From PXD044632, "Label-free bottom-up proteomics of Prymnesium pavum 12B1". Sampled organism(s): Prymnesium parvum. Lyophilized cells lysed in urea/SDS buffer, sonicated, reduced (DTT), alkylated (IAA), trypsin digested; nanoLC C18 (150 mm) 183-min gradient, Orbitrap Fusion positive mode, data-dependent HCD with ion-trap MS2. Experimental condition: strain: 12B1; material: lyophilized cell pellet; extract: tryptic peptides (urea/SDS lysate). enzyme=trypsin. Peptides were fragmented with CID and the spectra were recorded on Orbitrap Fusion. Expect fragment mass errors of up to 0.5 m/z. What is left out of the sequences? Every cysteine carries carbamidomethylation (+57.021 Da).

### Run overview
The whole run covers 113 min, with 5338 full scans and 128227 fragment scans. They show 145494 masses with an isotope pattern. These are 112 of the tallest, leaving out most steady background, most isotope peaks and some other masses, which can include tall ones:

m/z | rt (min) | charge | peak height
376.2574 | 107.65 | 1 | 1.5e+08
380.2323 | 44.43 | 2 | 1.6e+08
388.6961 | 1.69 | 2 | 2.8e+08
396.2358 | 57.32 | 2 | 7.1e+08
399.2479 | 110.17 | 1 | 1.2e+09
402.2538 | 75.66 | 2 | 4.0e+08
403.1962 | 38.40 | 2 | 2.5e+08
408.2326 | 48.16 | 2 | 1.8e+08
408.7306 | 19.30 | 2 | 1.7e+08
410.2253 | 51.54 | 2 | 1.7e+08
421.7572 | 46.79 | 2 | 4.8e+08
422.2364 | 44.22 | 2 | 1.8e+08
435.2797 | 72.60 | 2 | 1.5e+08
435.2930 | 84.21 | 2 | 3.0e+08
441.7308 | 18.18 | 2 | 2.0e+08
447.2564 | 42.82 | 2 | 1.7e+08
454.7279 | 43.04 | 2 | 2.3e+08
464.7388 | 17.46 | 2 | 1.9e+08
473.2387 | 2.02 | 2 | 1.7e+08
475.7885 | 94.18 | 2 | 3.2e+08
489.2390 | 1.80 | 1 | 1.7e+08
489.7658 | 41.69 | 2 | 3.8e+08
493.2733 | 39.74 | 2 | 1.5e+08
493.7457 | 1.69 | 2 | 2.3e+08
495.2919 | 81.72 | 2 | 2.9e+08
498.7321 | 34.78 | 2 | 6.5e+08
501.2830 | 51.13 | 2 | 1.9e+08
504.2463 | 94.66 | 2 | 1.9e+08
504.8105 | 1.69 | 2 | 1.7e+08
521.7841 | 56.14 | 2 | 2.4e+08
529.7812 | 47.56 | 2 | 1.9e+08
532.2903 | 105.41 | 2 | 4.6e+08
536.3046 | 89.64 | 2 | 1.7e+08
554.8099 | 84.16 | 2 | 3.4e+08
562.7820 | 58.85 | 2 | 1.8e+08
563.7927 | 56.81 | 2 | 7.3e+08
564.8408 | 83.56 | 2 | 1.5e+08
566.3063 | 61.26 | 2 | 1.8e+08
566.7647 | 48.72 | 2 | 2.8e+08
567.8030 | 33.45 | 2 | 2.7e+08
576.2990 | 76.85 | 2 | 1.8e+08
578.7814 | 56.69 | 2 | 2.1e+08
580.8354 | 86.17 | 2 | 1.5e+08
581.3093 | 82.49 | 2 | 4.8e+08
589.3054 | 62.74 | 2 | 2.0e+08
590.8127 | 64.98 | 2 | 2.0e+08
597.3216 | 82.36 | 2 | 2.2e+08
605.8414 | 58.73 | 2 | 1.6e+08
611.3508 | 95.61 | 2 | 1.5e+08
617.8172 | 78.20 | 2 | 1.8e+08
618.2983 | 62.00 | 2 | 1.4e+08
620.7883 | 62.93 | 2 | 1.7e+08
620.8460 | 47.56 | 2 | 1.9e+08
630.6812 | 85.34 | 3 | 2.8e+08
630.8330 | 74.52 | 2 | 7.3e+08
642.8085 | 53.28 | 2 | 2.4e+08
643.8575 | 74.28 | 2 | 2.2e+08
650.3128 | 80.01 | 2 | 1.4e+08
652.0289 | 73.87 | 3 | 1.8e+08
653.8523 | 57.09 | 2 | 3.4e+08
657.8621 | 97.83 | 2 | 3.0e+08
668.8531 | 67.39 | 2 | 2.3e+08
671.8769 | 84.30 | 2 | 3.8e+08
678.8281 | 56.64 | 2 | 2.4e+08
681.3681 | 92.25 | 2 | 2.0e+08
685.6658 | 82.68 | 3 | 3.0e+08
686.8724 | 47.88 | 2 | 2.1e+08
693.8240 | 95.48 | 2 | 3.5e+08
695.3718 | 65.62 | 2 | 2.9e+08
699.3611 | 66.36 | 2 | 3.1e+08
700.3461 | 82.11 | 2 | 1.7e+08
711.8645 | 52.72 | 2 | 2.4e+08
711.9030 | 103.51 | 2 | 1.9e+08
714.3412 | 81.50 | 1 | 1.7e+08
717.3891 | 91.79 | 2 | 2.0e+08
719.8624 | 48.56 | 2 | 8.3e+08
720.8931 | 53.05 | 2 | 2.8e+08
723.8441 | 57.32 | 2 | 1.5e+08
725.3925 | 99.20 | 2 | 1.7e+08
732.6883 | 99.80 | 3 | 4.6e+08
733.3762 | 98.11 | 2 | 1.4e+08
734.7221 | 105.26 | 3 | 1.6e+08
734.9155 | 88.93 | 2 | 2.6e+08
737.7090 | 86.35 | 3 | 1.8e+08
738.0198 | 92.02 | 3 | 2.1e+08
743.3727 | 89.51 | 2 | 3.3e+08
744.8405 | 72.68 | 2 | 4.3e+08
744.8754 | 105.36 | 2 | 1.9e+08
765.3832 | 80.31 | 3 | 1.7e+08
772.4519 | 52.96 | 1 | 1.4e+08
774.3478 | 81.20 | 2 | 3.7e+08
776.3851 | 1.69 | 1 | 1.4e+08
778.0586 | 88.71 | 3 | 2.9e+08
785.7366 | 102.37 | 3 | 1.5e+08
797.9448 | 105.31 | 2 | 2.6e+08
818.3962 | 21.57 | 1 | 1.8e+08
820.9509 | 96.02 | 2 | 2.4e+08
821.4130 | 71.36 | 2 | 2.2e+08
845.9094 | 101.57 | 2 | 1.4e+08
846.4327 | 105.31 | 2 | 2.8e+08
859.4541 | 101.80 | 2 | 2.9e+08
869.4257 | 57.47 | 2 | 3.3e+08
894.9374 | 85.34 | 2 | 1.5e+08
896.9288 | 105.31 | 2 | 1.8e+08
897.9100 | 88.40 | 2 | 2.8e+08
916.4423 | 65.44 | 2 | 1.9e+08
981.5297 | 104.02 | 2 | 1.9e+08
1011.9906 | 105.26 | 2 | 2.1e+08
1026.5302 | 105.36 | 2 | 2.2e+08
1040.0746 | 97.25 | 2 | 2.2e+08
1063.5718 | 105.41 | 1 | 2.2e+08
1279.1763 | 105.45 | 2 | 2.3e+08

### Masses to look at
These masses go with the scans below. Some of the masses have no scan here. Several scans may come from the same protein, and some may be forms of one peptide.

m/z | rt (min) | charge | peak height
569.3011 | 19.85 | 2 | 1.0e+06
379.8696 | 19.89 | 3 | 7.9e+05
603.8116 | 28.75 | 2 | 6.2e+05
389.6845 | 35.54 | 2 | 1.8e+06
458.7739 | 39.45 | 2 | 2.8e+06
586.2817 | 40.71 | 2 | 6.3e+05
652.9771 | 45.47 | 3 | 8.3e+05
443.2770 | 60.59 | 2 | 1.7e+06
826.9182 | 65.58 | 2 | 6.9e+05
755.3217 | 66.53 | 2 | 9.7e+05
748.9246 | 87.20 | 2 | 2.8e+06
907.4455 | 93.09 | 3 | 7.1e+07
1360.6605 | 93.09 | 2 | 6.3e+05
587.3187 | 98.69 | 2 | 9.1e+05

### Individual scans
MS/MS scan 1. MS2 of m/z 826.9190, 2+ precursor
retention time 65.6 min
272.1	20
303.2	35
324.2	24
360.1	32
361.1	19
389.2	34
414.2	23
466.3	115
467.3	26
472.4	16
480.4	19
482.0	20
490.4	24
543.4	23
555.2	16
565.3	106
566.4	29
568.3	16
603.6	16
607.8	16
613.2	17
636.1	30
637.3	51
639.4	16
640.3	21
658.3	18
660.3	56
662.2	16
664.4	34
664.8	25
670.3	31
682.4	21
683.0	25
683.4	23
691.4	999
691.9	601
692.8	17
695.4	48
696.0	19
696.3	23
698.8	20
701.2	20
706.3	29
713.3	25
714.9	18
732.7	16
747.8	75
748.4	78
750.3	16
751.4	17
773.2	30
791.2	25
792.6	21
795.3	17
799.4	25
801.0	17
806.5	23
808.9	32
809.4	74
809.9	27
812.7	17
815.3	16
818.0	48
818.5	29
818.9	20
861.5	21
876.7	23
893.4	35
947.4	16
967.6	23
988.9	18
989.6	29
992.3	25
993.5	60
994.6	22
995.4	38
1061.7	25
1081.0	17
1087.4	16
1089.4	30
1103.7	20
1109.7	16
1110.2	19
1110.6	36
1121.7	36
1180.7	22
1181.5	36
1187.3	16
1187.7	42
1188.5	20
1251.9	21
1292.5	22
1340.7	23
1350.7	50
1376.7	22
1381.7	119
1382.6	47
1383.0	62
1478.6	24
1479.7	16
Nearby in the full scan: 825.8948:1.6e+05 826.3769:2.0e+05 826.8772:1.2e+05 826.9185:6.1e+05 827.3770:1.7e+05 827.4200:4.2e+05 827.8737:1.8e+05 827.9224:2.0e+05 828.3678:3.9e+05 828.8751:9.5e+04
Assigned peaks: 303.2 y3, 466.3 y4, 467.3 y4 isotope, 565.3 y5, 566.4 y5 isotope, 660.3 b6, 664.4 y6, 691.4 y12 2+, 792.6 y7, 818.0 precursor-H2O 2+, 861.5 b8, 989.6 b9, 993.5 y9, 994.6 y9 isotope, 1103.7 y10-H2O, 1121.7 y10, 1187.7 b11, 1350.7 b12, 1381.7 y12, 1382.6 y12 isotope
What it could be:
* SAIPYQSNQVVYGAR	0.99
From: Enhancer of polycomb-like protein (AB1Y20_014207, A0AB34IF31)

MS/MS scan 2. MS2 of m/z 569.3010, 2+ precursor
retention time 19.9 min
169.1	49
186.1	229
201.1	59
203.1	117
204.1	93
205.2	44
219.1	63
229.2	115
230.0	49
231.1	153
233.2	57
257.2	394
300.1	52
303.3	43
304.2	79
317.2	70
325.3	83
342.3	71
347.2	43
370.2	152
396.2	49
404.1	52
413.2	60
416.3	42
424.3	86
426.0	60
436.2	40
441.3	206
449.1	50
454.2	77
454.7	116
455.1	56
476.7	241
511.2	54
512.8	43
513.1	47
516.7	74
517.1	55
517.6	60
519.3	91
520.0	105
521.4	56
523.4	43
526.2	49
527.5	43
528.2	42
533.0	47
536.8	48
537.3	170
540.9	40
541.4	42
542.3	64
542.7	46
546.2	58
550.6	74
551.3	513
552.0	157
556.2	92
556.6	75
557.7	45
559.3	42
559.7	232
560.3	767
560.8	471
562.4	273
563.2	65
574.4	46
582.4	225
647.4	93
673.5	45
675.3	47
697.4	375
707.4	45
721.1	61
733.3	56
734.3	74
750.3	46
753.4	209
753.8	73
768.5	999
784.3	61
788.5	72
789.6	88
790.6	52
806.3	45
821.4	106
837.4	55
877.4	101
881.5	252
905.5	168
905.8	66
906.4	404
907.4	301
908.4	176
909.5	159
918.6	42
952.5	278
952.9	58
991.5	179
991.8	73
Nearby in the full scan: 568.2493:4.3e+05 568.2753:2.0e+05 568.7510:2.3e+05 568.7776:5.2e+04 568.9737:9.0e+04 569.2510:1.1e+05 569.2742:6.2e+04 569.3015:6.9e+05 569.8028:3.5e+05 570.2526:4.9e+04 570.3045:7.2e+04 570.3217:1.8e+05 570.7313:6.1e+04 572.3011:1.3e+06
Assigned peaks: 169.1 b2-NH3, 186.1 b2, 229.2 a3, 257.2 b3, 317.2 y3, 370.2 b4, 424.3 b5-NH3, 436.2 y4-H2O, 441.3 b5, 454.2 y4, 476.7 y9 2+, 556.2 b6, 560.3 precursor-H2O 2+, 582.4 y5, 697.4 y6, 768.5 y7, 821.4 b8, 881.5 y8, 952.5 y9, 991.5 b10
What it could be:
* GQALADQHGIK	0.99
From: Uncharacterized protein (AB1Y20_006054, A0AB34J326)

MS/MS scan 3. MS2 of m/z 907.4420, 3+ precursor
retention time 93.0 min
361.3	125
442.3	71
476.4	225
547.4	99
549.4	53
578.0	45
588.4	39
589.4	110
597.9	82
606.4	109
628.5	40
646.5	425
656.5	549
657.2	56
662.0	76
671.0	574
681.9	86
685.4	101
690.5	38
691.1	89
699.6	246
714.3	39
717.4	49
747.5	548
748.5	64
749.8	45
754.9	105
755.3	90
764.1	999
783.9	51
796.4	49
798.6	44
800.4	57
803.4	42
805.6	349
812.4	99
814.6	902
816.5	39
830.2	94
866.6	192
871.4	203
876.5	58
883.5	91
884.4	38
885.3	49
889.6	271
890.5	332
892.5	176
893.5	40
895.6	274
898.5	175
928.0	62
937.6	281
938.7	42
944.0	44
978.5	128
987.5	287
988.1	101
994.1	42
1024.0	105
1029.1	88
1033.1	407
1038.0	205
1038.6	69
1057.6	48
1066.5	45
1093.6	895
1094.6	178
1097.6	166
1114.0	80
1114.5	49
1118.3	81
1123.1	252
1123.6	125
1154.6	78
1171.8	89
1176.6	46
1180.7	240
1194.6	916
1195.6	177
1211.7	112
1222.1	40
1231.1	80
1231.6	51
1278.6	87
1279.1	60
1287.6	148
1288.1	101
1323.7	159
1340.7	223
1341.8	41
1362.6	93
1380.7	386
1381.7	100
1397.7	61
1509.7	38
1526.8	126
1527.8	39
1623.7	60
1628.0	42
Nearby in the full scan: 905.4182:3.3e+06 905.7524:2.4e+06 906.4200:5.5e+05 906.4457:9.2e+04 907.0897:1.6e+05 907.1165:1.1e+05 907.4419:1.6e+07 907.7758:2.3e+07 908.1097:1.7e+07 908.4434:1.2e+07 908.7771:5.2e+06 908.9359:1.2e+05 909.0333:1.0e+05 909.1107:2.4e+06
Assigned peaks: 361.3 y3, 549.4 b11 2+, 578.0 b12 2+, 597.9 y11 2+, 717.4 y13-H2O 2+, 754.9 b15-H2O 2+, 764.1 b15 2+, 783.9 y14 2+, 812.4 b9 or y15 2+, 890.5 y16 2+, 1097.6 b11, 1123.6 y10 or y20 2+, 1154.6 b12, 1171.8 b23-H2O 2+ or y22-H2O 2+, 1176.6 y11-H2O, 1180.7 b23 2+ or y22 2+, 1194.6 y11, 1195.6 y11 isotope, 1278.6 b25-H2O 2+, 1287.6 b25 2+, 1509.7 b15-NH3, 1526.8 b15, 1527.8 b15 isotope, 1623.7 y15
What it could be:
* ADSSGGSHIERGDWAASPKYSLSITK	0.85
From: Calpain catalytic domain-containing protein (AB1Y20_010974, A0AB34IMP4)

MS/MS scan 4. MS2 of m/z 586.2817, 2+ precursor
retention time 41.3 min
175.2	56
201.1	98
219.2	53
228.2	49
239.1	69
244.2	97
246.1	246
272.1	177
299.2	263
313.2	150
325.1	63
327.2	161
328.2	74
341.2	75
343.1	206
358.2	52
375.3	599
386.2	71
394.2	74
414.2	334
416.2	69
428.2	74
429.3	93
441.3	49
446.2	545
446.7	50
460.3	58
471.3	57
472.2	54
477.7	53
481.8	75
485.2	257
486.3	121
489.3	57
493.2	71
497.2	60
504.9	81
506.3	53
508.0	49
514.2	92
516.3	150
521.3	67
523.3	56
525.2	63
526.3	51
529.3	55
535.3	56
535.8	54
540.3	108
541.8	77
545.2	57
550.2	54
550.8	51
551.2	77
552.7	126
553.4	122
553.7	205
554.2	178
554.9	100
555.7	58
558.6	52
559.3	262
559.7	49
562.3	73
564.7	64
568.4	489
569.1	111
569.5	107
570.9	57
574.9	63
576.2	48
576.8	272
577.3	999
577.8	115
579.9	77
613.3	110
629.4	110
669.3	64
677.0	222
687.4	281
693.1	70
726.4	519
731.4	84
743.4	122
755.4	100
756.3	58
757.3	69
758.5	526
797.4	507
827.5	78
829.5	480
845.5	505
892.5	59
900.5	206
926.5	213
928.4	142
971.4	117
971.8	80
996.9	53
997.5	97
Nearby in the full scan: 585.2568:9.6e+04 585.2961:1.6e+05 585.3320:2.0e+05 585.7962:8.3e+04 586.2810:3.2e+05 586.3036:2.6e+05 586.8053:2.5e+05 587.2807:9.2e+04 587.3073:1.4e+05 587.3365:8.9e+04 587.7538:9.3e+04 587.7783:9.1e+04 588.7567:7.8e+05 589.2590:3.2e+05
Assigned peaks: 244.2 y2, 299.2 a2, 327.2 b2, 386.2 a3, 414.2 b3, 429.3 y4, 504.9 y9 2+, 516.3 y5, 525.2 b4-H2O, 577.3 precursor-H2O 2+, 629.4 y6, 743.4 b6, 758.5 y7, 827.5 y8-H2O, 845.5 y8, 900.5 a8, 928.4 b8
What it could be:
* YYSELSGQPK	0.95
From: ATP-dependent Clp protease proteolytic subunit (AB1Y20_006032, A0AB34J1I5)

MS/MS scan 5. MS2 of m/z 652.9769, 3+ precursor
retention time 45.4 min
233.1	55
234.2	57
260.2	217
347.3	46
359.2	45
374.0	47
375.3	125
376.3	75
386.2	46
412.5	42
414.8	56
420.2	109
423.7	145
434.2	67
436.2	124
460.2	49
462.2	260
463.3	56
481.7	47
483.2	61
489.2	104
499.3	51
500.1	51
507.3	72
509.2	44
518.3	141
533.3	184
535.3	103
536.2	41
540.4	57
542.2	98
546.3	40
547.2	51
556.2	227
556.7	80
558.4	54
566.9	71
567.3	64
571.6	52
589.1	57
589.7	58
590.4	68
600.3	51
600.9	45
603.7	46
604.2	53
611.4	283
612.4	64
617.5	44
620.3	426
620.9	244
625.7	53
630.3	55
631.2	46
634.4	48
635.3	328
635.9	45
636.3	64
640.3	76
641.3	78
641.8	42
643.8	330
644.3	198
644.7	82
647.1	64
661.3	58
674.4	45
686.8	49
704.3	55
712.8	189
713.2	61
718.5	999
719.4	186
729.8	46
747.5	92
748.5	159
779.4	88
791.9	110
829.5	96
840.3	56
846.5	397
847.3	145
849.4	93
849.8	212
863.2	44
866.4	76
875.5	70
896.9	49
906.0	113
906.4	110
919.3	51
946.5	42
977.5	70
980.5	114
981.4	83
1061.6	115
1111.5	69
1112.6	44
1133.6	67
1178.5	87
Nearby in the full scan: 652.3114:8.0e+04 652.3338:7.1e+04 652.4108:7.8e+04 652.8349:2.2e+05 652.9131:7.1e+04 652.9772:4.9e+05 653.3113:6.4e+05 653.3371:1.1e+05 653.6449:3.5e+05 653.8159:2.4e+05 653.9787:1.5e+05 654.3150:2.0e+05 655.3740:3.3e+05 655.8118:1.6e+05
Assigned peaks: 233.1 b2, 260.2 y2, 375.3 y3, 423.7 y8 2+, 462.2 y4 or b9 2+, 483.2 b4, 489.2 y9 2+, 533.3 y5, 546.3 y11 2+, 556.2 b11 2+, 611.4 b5 or b12-H2O 2+, 620.3 b12 2+, 644.3 y6-NH3, 661.3 y6, 712.8 b14 2+, 718.5 y7, 719.4 y7 isotope, 748.5 b15 2+, 779.4 b7, 791.9 b16 2+, 829.5 y8-NH3, 846.5 y8, 847.3 y8 isotope, 849.8 b17 2+, 866.4 b8, 906.0 b18 2+, 977.5 y9, 980.5 b10, 981.4 b10 isotope, 1111.5 b11, 1112.6 b11 isotope, 1178.5 y12
What it could be:
* TMIHQPASGGMQGQASDIK	0.99
From: ATP-dependent Clp protease proteolytic subunit (AB1Y20_006032, A0AB34J1I5)

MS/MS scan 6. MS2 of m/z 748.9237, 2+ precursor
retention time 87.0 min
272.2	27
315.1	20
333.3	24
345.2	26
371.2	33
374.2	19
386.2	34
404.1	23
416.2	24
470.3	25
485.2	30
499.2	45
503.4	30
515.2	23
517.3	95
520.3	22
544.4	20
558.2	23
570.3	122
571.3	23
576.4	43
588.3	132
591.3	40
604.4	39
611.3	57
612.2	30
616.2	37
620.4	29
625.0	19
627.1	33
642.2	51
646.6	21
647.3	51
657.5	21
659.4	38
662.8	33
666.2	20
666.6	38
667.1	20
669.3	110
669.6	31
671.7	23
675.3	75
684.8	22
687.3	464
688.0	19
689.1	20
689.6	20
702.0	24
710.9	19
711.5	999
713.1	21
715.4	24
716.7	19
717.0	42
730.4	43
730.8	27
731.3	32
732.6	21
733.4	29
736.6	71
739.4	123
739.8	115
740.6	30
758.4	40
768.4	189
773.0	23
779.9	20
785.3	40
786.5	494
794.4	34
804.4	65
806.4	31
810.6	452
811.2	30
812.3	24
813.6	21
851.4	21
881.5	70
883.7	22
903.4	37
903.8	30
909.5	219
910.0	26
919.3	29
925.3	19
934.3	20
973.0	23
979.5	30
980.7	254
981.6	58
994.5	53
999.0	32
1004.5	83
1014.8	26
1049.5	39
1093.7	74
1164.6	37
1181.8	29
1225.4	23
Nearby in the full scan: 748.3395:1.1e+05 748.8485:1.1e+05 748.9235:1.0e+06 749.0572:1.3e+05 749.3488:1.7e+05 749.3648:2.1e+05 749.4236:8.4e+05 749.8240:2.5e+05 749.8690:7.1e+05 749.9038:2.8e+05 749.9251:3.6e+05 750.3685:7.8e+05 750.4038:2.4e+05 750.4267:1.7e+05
Assigned peaks: 333.3 y3, 386.2 b4-H2O, 404.1 b4, 499.2 b5-H2O, 517.3 b5 or y5, 570.3 b6-H2O, 588.3 b6, 669.3 b7-H2O, 687.3 b7, 711.5 y7, 739.8 precursor-H2O 2+, 768.4 b8-H2O, 786.5 b8, 810.6 y8, 909.5 y9, 980.7 y10, 981.6 y10 isotope, 1093.7 y11
What it could be:
* TACALAVVPPALVSK	0.99
From: Alanine--tRNA ligase (AB1Y20_018732, A0AB34JSZ8)

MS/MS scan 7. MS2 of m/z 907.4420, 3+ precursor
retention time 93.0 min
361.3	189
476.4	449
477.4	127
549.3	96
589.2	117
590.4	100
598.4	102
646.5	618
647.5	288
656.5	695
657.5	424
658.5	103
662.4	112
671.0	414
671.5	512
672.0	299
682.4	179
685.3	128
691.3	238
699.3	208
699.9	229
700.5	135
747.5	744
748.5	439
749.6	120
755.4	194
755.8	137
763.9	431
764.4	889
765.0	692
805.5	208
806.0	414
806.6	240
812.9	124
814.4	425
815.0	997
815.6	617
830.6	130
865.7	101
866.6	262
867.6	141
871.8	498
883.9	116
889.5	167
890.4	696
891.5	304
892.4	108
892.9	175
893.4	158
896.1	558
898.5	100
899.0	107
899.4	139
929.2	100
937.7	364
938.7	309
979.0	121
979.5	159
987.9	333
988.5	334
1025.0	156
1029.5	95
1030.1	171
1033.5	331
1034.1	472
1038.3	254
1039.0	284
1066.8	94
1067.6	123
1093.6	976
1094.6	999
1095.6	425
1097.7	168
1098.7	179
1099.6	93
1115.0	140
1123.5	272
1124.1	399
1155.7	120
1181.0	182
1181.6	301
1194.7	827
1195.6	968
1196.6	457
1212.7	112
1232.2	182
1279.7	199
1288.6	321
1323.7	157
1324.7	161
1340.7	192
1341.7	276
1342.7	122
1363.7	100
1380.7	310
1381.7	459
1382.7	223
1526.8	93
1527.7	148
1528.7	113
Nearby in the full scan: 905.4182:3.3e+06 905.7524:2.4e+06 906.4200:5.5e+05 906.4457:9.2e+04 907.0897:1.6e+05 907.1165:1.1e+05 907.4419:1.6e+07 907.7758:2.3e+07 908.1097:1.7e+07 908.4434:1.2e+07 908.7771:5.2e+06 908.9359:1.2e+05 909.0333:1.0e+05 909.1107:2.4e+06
The same precursor as scan 3 and at about the same time. The peaks in common include scan 3's b11, b11 2+, b15, b15 2+, y3, y11 and y16 2+.
Assigned peaks: 361.3 y3, 549.3 b11 2+, 699.3 b8, 763.9 b15 2+, 890.4 y16 2+, 1097.7 b11, 1124.1 y20 2+, 1181.0 y22 2+ or b23 2+, 1194.7 y11, 1526.8 b15
What it could be:
* ADSSGGSHIERGDWAASPKYSLSITK	0.85
From: Calpain catalytic domain-containing protein (AB1Y20_010974, A0AB34IMP4)

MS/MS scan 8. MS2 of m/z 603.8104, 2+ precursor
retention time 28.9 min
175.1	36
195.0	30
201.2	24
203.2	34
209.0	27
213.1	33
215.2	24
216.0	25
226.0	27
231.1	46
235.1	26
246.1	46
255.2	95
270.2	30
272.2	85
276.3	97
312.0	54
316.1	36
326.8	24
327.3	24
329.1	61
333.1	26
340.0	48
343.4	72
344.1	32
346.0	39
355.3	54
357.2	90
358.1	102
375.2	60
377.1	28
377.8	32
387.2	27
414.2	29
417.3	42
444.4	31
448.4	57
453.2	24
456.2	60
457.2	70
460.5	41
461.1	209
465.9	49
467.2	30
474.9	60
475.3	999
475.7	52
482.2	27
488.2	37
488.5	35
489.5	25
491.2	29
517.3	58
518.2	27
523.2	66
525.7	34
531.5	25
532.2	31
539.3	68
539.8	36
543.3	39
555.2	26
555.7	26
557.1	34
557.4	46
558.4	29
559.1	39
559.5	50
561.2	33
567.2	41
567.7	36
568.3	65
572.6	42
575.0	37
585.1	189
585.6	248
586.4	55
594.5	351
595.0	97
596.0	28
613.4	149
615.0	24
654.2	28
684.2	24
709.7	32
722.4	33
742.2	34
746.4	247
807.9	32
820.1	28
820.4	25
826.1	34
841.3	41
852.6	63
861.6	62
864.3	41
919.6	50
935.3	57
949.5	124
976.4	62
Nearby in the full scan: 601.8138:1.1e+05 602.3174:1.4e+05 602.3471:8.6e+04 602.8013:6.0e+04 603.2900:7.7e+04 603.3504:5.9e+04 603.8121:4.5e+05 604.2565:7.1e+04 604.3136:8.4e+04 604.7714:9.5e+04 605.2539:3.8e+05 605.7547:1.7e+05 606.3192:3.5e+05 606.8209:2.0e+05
Assigned peaks: 175.1 y1, 255.2 y2-NH3, 272.2 y2, 327.3 a4, 343.4 y3, 355.3 b4, 414.2 y4, 475.3 y11 2+, 595.0 precursor-H2O 2+, 613.4 y7, 722.4 b9, 852.6 y10, 949.5 y11
What it could be:
* GAEPPAAGAAAAPR	0.99
From: non-specific serine/threonine protein kinase (AB1Y20_005262, A0AB34J621)

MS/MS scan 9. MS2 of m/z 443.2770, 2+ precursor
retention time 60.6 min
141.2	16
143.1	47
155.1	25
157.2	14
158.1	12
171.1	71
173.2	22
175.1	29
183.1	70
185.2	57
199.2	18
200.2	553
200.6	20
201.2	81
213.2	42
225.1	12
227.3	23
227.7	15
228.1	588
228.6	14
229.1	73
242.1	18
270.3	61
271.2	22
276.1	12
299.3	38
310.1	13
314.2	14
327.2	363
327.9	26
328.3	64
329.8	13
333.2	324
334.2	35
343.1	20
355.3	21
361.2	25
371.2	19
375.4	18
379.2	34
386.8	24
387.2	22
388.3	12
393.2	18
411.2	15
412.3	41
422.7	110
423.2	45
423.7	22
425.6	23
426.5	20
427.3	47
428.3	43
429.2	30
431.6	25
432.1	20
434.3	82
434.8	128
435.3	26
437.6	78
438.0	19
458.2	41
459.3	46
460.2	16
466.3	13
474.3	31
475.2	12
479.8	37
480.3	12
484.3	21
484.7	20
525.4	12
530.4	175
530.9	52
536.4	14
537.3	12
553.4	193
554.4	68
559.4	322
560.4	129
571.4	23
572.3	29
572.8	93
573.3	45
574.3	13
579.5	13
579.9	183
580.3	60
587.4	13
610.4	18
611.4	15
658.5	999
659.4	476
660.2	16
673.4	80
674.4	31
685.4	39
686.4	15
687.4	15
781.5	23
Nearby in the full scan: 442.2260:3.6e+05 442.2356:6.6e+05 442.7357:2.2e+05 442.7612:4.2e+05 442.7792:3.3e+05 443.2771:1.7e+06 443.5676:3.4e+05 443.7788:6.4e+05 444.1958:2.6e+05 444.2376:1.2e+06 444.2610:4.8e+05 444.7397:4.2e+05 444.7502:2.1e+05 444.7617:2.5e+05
Assigned peaks: 175.1 y1, 200.2 a2, 228.1 b2, 299.3 a3, 327.2 b3, 333.2 y3, 434.3 precursor-H2O 2+, 553.4 b5, 554.4 b5 isotope, 559.4 y5, 560.4 y5 isotope, 658.5 y6, 659.4 y6 isotope
What it could be:
* NIVILGTR	0.90
From: Uncharacterized protein (AB1Y20_004081, A0AB34J9I0)

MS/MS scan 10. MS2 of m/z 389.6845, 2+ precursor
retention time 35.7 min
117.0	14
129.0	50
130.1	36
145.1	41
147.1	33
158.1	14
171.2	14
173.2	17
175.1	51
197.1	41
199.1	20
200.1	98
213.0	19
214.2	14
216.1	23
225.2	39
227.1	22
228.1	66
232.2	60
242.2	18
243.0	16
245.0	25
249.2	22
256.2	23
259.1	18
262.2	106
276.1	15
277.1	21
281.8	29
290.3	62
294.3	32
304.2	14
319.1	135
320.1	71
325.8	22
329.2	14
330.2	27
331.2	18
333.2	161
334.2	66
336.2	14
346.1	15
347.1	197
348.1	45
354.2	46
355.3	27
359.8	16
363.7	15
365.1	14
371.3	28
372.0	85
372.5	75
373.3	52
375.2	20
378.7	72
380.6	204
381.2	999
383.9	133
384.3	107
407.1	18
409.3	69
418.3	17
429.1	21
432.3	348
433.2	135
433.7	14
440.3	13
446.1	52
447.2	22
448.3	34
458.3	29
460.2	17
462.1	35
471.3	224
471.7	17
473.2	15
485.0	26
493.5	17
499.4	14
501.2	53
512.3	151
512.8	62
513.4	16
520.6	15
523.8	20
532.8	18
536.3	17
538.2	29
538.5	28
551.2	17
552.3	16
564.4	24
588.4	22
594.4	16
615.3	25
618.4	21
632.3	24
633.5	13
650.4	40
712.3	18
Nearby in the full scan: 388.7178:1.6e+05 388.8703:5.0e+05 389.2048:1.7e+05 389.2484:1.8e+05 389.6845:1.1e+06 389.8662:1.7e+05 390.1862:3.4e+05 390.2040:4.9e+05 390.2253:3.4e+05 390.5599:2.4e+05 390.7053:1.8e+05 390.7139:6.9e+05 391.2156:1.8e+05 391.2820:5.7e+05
Assigned peaks: 129.0 b2, 175.1 y1, 200.1 b3, 228.1 y2-H2O, 319.1 a4, 347.1 b4, 380.6 precursor-H2O 2+, 432.3 y3, 433.2 y3 isotope, 650.4 y5
What it could be:
* AGAM[+15.9949]WAR	0.80
From: non-specific serine/threonine protein kinase (AB1Y20_005262, A0AB34J621), if the peptide is right

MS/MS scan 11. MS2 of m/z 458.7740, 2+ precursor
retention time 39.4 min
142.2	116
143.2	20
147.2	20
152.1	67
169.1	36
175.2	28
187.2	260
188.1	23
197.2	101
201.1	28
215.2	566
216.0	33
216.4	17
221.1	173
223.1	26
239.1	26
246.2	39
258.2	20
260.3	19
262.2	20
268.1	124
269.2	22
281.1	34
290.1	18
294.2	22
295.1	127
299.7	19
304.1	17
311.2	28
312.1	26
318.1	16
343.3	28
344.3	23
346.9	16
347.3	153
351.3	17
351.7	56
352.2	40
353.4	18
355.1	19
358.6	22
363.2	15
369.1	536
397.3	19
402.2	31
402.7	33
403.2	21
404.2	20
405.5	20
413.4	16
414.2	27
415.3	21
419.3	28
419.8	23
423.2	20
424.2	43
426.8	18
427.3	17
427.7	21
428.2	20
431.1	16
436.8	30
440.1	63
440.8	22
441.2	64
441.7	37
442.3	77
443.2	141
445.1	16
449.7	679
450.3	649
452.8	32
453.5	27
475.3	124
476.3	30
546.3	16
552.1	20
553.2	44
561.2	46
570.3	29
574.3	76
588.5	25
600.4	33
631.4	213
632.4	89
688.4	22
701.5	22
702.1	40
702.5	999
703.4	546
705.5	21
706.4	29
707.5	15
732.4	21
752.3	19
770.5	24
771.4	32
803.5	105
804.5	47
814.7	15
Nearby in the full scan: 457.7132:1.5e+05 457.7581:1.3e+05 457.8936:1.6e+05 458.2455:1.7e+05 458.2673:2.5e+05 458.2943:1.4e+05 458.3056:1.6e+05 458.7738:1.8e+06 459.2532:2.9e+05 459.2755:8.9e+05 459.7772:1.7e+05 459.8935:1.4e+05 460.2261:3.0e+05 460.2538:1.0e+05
Assigned peaks: 147.2 y1, 187.2 a2, 197.2 b2-H2O, 215.2 b2, 258.2 a3, 268.1 b3-H2O, 343.3 b4, 347.3 y3, 442.3 b5, 449.7 precursor-H2O 2+, 475.3 y4, 476.3 y4 isotope, 570.3 b6, 574.3 y5, 631.4 y6, 632.4 y6 isotope, 702.5 y7, 703.4 y7 isotope, 770.5 b8, 803.5 y8, 804.5 y8 isotope
What it could be:
* LTAGVQSLK	0.99
From: Alanine--tRNA ligase (AB1Y20_018732, A0AB34JSZ8)

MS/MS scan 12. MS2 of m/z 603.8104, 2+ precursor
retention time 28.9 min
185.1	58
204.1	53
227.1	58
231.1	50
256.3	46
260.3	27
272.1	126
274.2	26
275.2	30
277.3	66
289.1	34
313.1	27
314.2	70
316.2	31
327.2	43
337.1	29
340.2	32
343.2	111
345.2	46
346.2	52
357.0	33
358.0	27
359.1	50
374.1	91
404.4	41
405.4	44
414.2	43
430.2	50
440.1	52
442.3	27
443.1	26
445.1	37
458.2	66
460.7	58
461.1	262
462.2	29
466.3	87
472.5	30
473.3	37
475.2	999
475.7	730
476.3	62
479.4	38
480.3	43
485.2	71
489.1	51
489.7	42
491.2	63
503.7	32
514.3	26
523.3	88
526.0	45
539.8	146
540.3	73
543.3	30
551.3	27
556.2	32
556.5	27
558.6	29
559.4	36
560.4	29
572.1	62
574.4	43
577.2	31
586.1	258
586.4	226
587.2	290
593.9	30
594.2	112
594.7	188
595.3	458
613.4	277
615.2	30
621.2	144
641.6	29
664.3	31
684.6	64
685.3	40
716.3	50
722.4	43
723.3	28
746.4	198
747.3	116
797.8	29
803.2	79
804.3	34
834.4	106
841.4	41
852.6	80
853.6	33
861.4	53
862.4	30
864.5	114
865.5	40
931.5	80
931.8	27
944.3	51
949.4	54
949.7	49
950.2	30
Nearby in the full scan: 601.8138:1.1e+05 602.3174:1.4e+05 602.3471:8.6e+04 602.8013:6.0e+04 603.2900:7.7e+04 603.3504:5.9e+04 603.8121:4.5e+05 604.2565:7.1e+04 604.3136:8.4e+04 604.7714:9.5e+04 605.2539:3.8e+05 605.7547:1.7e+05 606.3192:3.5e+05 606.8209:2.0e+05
The same precursor as scan 8 and at about the same time. Recurring here: that scan's b9, y2, y3, y4, y7, y10 and y11 2+.
Assigned peaks: 272.1 y2, 327.2 a4, 343.2 y3, 414.2 y4, 475.2 y11 2+, 523.3 b6, 539.8 y12 2+, 556.5 y6, 594.2 b7, 594.7 precursor-H2O 2+, 613.4 y7, 722.4 b9, 852.6 y10, 853.6 y10 isotope, 864.5 b11, 865.5 b11 isotope
What it could be:
* GAEPPAAGAAAAPR	0.99
From: non-specific serine/threonine protein kinase (AB1Y20_005262, A0AB34J621)

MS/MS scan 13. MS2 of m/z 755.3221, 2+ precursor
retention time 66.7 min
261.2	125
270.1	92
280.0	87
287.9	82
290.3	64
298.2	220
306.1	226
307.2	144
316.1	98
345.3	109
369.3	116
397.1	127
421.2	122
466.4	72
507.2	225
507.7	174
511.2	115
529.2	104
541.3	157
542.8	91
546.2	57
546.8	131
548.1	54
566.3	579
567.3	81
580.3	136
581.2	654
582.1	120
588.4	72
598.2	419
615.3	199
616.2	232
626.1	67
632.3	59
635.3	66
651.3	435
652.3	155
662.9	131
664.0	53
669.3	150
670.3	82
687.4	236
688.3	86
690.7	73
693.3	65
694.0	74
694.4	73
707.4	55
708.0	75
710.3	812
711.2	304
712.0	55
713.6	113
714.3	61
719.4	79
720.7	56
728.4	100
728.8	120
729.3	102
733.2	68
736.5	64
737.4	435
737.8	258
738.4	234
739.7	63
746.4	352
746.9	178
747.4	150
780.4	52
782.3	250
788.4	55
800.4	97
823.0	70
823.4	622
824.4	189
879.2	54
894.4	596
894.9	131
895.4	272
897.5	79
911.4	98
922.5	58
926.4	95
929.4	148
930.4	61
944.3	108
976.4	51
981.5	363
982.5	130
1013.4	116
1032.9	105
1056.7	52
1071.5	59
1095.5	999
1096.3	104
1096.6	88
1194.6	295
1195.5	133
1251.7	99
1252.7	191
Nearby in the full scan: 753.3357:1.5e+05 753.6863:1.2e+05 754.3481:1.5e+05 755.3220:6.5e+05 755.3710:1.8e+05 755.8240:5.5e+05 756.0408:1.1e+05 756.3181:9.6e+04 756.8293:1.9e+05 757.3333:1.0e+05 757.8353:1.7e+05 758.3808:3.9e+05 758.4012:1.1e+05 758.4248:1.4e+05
Assigned peaks: 261.2 y3, 298.2 b2-H2O, 316.1 b2, 421.2 y4, 511.2 b4-H2O, 529.2 b4, 581.2 y5, 582.1 y5 isotope, 588.4 a5, 598.2 b5-H2O or y11 2+, 616.2 b5, 669.3 b6-H2O, 687.4 b6, 688.3 b6 isotope, 693.3 y6-NH3, 710.3 y6, 711.2 y6 isotope, 746.4 precursor-H2O 2+, 782.3 b7-H2O, 800.4 b7, 823.4 y7, 824.4 y7 isotope, 894.4 y8, 911.4 b8-H2O, 929.4 b8, 930.4 b8 isotope, 981.5 y9, 982.5 y9 isotope, 1071.5 b9-H2O, 1095.5 y10, 1194.6 y11, 1195.5 y11 isotope
What it could be:
* EWVNSALECCGGK	0.99
From: Alanine--tRNA ligase (AB1Y20_018732, A0AB34JSZ8)

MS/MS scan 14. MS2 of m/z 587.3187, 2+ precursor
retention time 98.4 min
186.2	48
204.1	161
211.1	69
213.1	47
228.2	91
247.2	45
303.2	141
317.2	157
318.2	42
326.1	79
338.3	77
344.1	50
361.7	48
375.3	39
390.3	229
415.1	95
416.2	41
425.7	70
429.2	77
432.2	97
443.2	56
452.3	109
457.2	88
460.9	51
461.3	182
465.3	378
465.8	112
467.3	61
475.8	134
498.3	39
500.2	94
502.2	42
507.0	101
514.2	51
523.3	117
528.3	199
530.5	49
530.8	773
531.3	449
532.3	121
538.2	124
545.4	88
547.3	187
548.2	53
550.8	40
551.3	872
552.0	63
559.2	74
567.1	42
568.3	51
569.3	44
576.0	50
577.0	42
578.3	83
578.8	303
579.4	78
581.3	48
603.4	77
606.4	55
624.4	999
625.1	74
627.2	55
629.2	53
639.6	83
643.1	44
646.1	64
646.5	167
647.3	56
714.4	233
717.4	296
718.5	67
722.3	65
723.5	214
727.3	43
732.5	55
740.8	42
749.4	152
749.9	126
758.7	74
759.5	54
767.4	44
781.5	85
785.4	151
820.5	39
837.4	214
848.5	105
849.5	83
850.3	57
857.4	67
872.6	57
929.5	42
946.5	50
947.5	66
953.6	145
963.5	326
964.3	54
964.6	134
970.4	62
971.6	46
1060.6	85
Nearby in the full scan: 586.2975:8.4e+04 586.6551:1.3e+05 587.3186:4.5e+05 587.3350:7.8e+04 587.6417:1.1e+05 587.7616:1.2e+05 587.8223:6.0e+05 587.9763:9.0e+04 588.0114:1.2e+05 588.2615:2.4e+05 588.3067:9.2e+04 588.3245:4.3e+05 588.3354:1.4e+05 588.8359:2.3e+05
Assigned peaks: 186.2 y2-H2O, 204.1 y2, 211.1 b2, 317.2 y3, 326.1 b3, 429.2 a4, 457.2 b4, 528.3 b5, 530.8 y10 2+, 547.3 y5, 548.2 y5 isotope, 578.3 precursor-H2O 2+, 646.5 y6, 647.3 y6 isotope, 717.4 y7, 718.5 y7 isotope, 848.5 y8, 857.4 b8, 946.5 y9-NH3, 963.5 y9, 970.4 b9, 971.6 b9 isotope, 1060.6 y10
What it could be:
* LPDMAVMVLGK	0.99
From: Alanine--tRNA ligase (AB1Y20_018732, A0AB34JSZ8)

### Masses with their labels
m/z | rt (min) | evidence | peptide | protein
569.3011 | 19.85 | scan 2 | GQALADQHGIK | Uncharacterized protein (A0AB34J326)
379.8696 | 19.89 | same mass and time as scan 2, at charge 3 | GQALADQHGIK | Uncharacterized protein (A0AB34J326)
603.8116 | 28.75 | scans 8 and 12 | GAEPPAAGAAAAPR | non-specific serine/threonine protein kinase (A0AB34J621)
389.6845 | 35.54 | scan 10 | AGAM[+15.9949]WAR (uncertain) | non-specific serine/threonine protein kinase (A0AB34J621), if the peptide is right
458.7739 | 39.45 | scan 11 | LTAGVQSLK | Alanine--tRNA ligase (A0AB34JSZ8)
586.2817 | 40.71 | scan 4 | YYSELSGQPK | ATP-dependent Clp protease proteolytic subunit (A0AB34J1I5)
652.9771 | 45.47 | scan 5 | TMIHQPASGGMQGQASDIK | ATP-dependent Clp protease proteolytic subunit (A0AB34J1I5)
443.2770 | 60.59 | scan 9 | NIVILGTR | Uncharacterized protein (A0AB34J9I0)
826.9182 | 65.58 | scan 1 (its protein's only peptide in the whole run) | SAIPYQSNQVVYGAR | Enhancer of polycomb-like protein (A0AB34IF31) (rests on one peptide)
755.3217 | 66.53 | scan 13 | EWVNSALECCGGK | Alanine--tRNA ligase (A0AB34JSZ8)
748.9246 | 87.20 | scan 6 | TACALAVVPPALVSK | Alanine--tRNA ligase (A0AB34JSZ8)
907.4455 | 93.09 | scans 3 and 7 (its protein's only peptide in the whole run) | ADSSGGSHIERGDWAASPKYSLSITK | Calpain catalytic domain-containing protein (A0AB34IMP4) (rests on one peptide)
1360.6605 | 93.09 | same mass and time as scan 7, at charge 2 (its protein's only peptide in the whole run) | ADSSGGSHIERGDWAASPKYSLSITK | Calpain catalytic domain-containing protein (A0AB34IMP4) (rests on one peptide)
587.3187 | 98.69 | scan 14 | LPDMAVMVLGK | Alanine--tRNA ligase (A0AB34JSZ8)

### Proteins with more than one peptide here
- Scans 4 and 5: 2 peptides of ATP-dependent Clp protease proteolytic subunit (AB1Y20_006032, A0AB34J1I5). These scans cover residues 157-175 and 191-200 of its 230 residues.
- Scans 6, 11, 13 and 14: 4 peptides of Alanine--tRNA ligase (AB1Y20_018732, A0AB34JSZ8). These scans cover residues 918-926, 984-994, 997-1011 and 1016-1028 of its 1061 residues.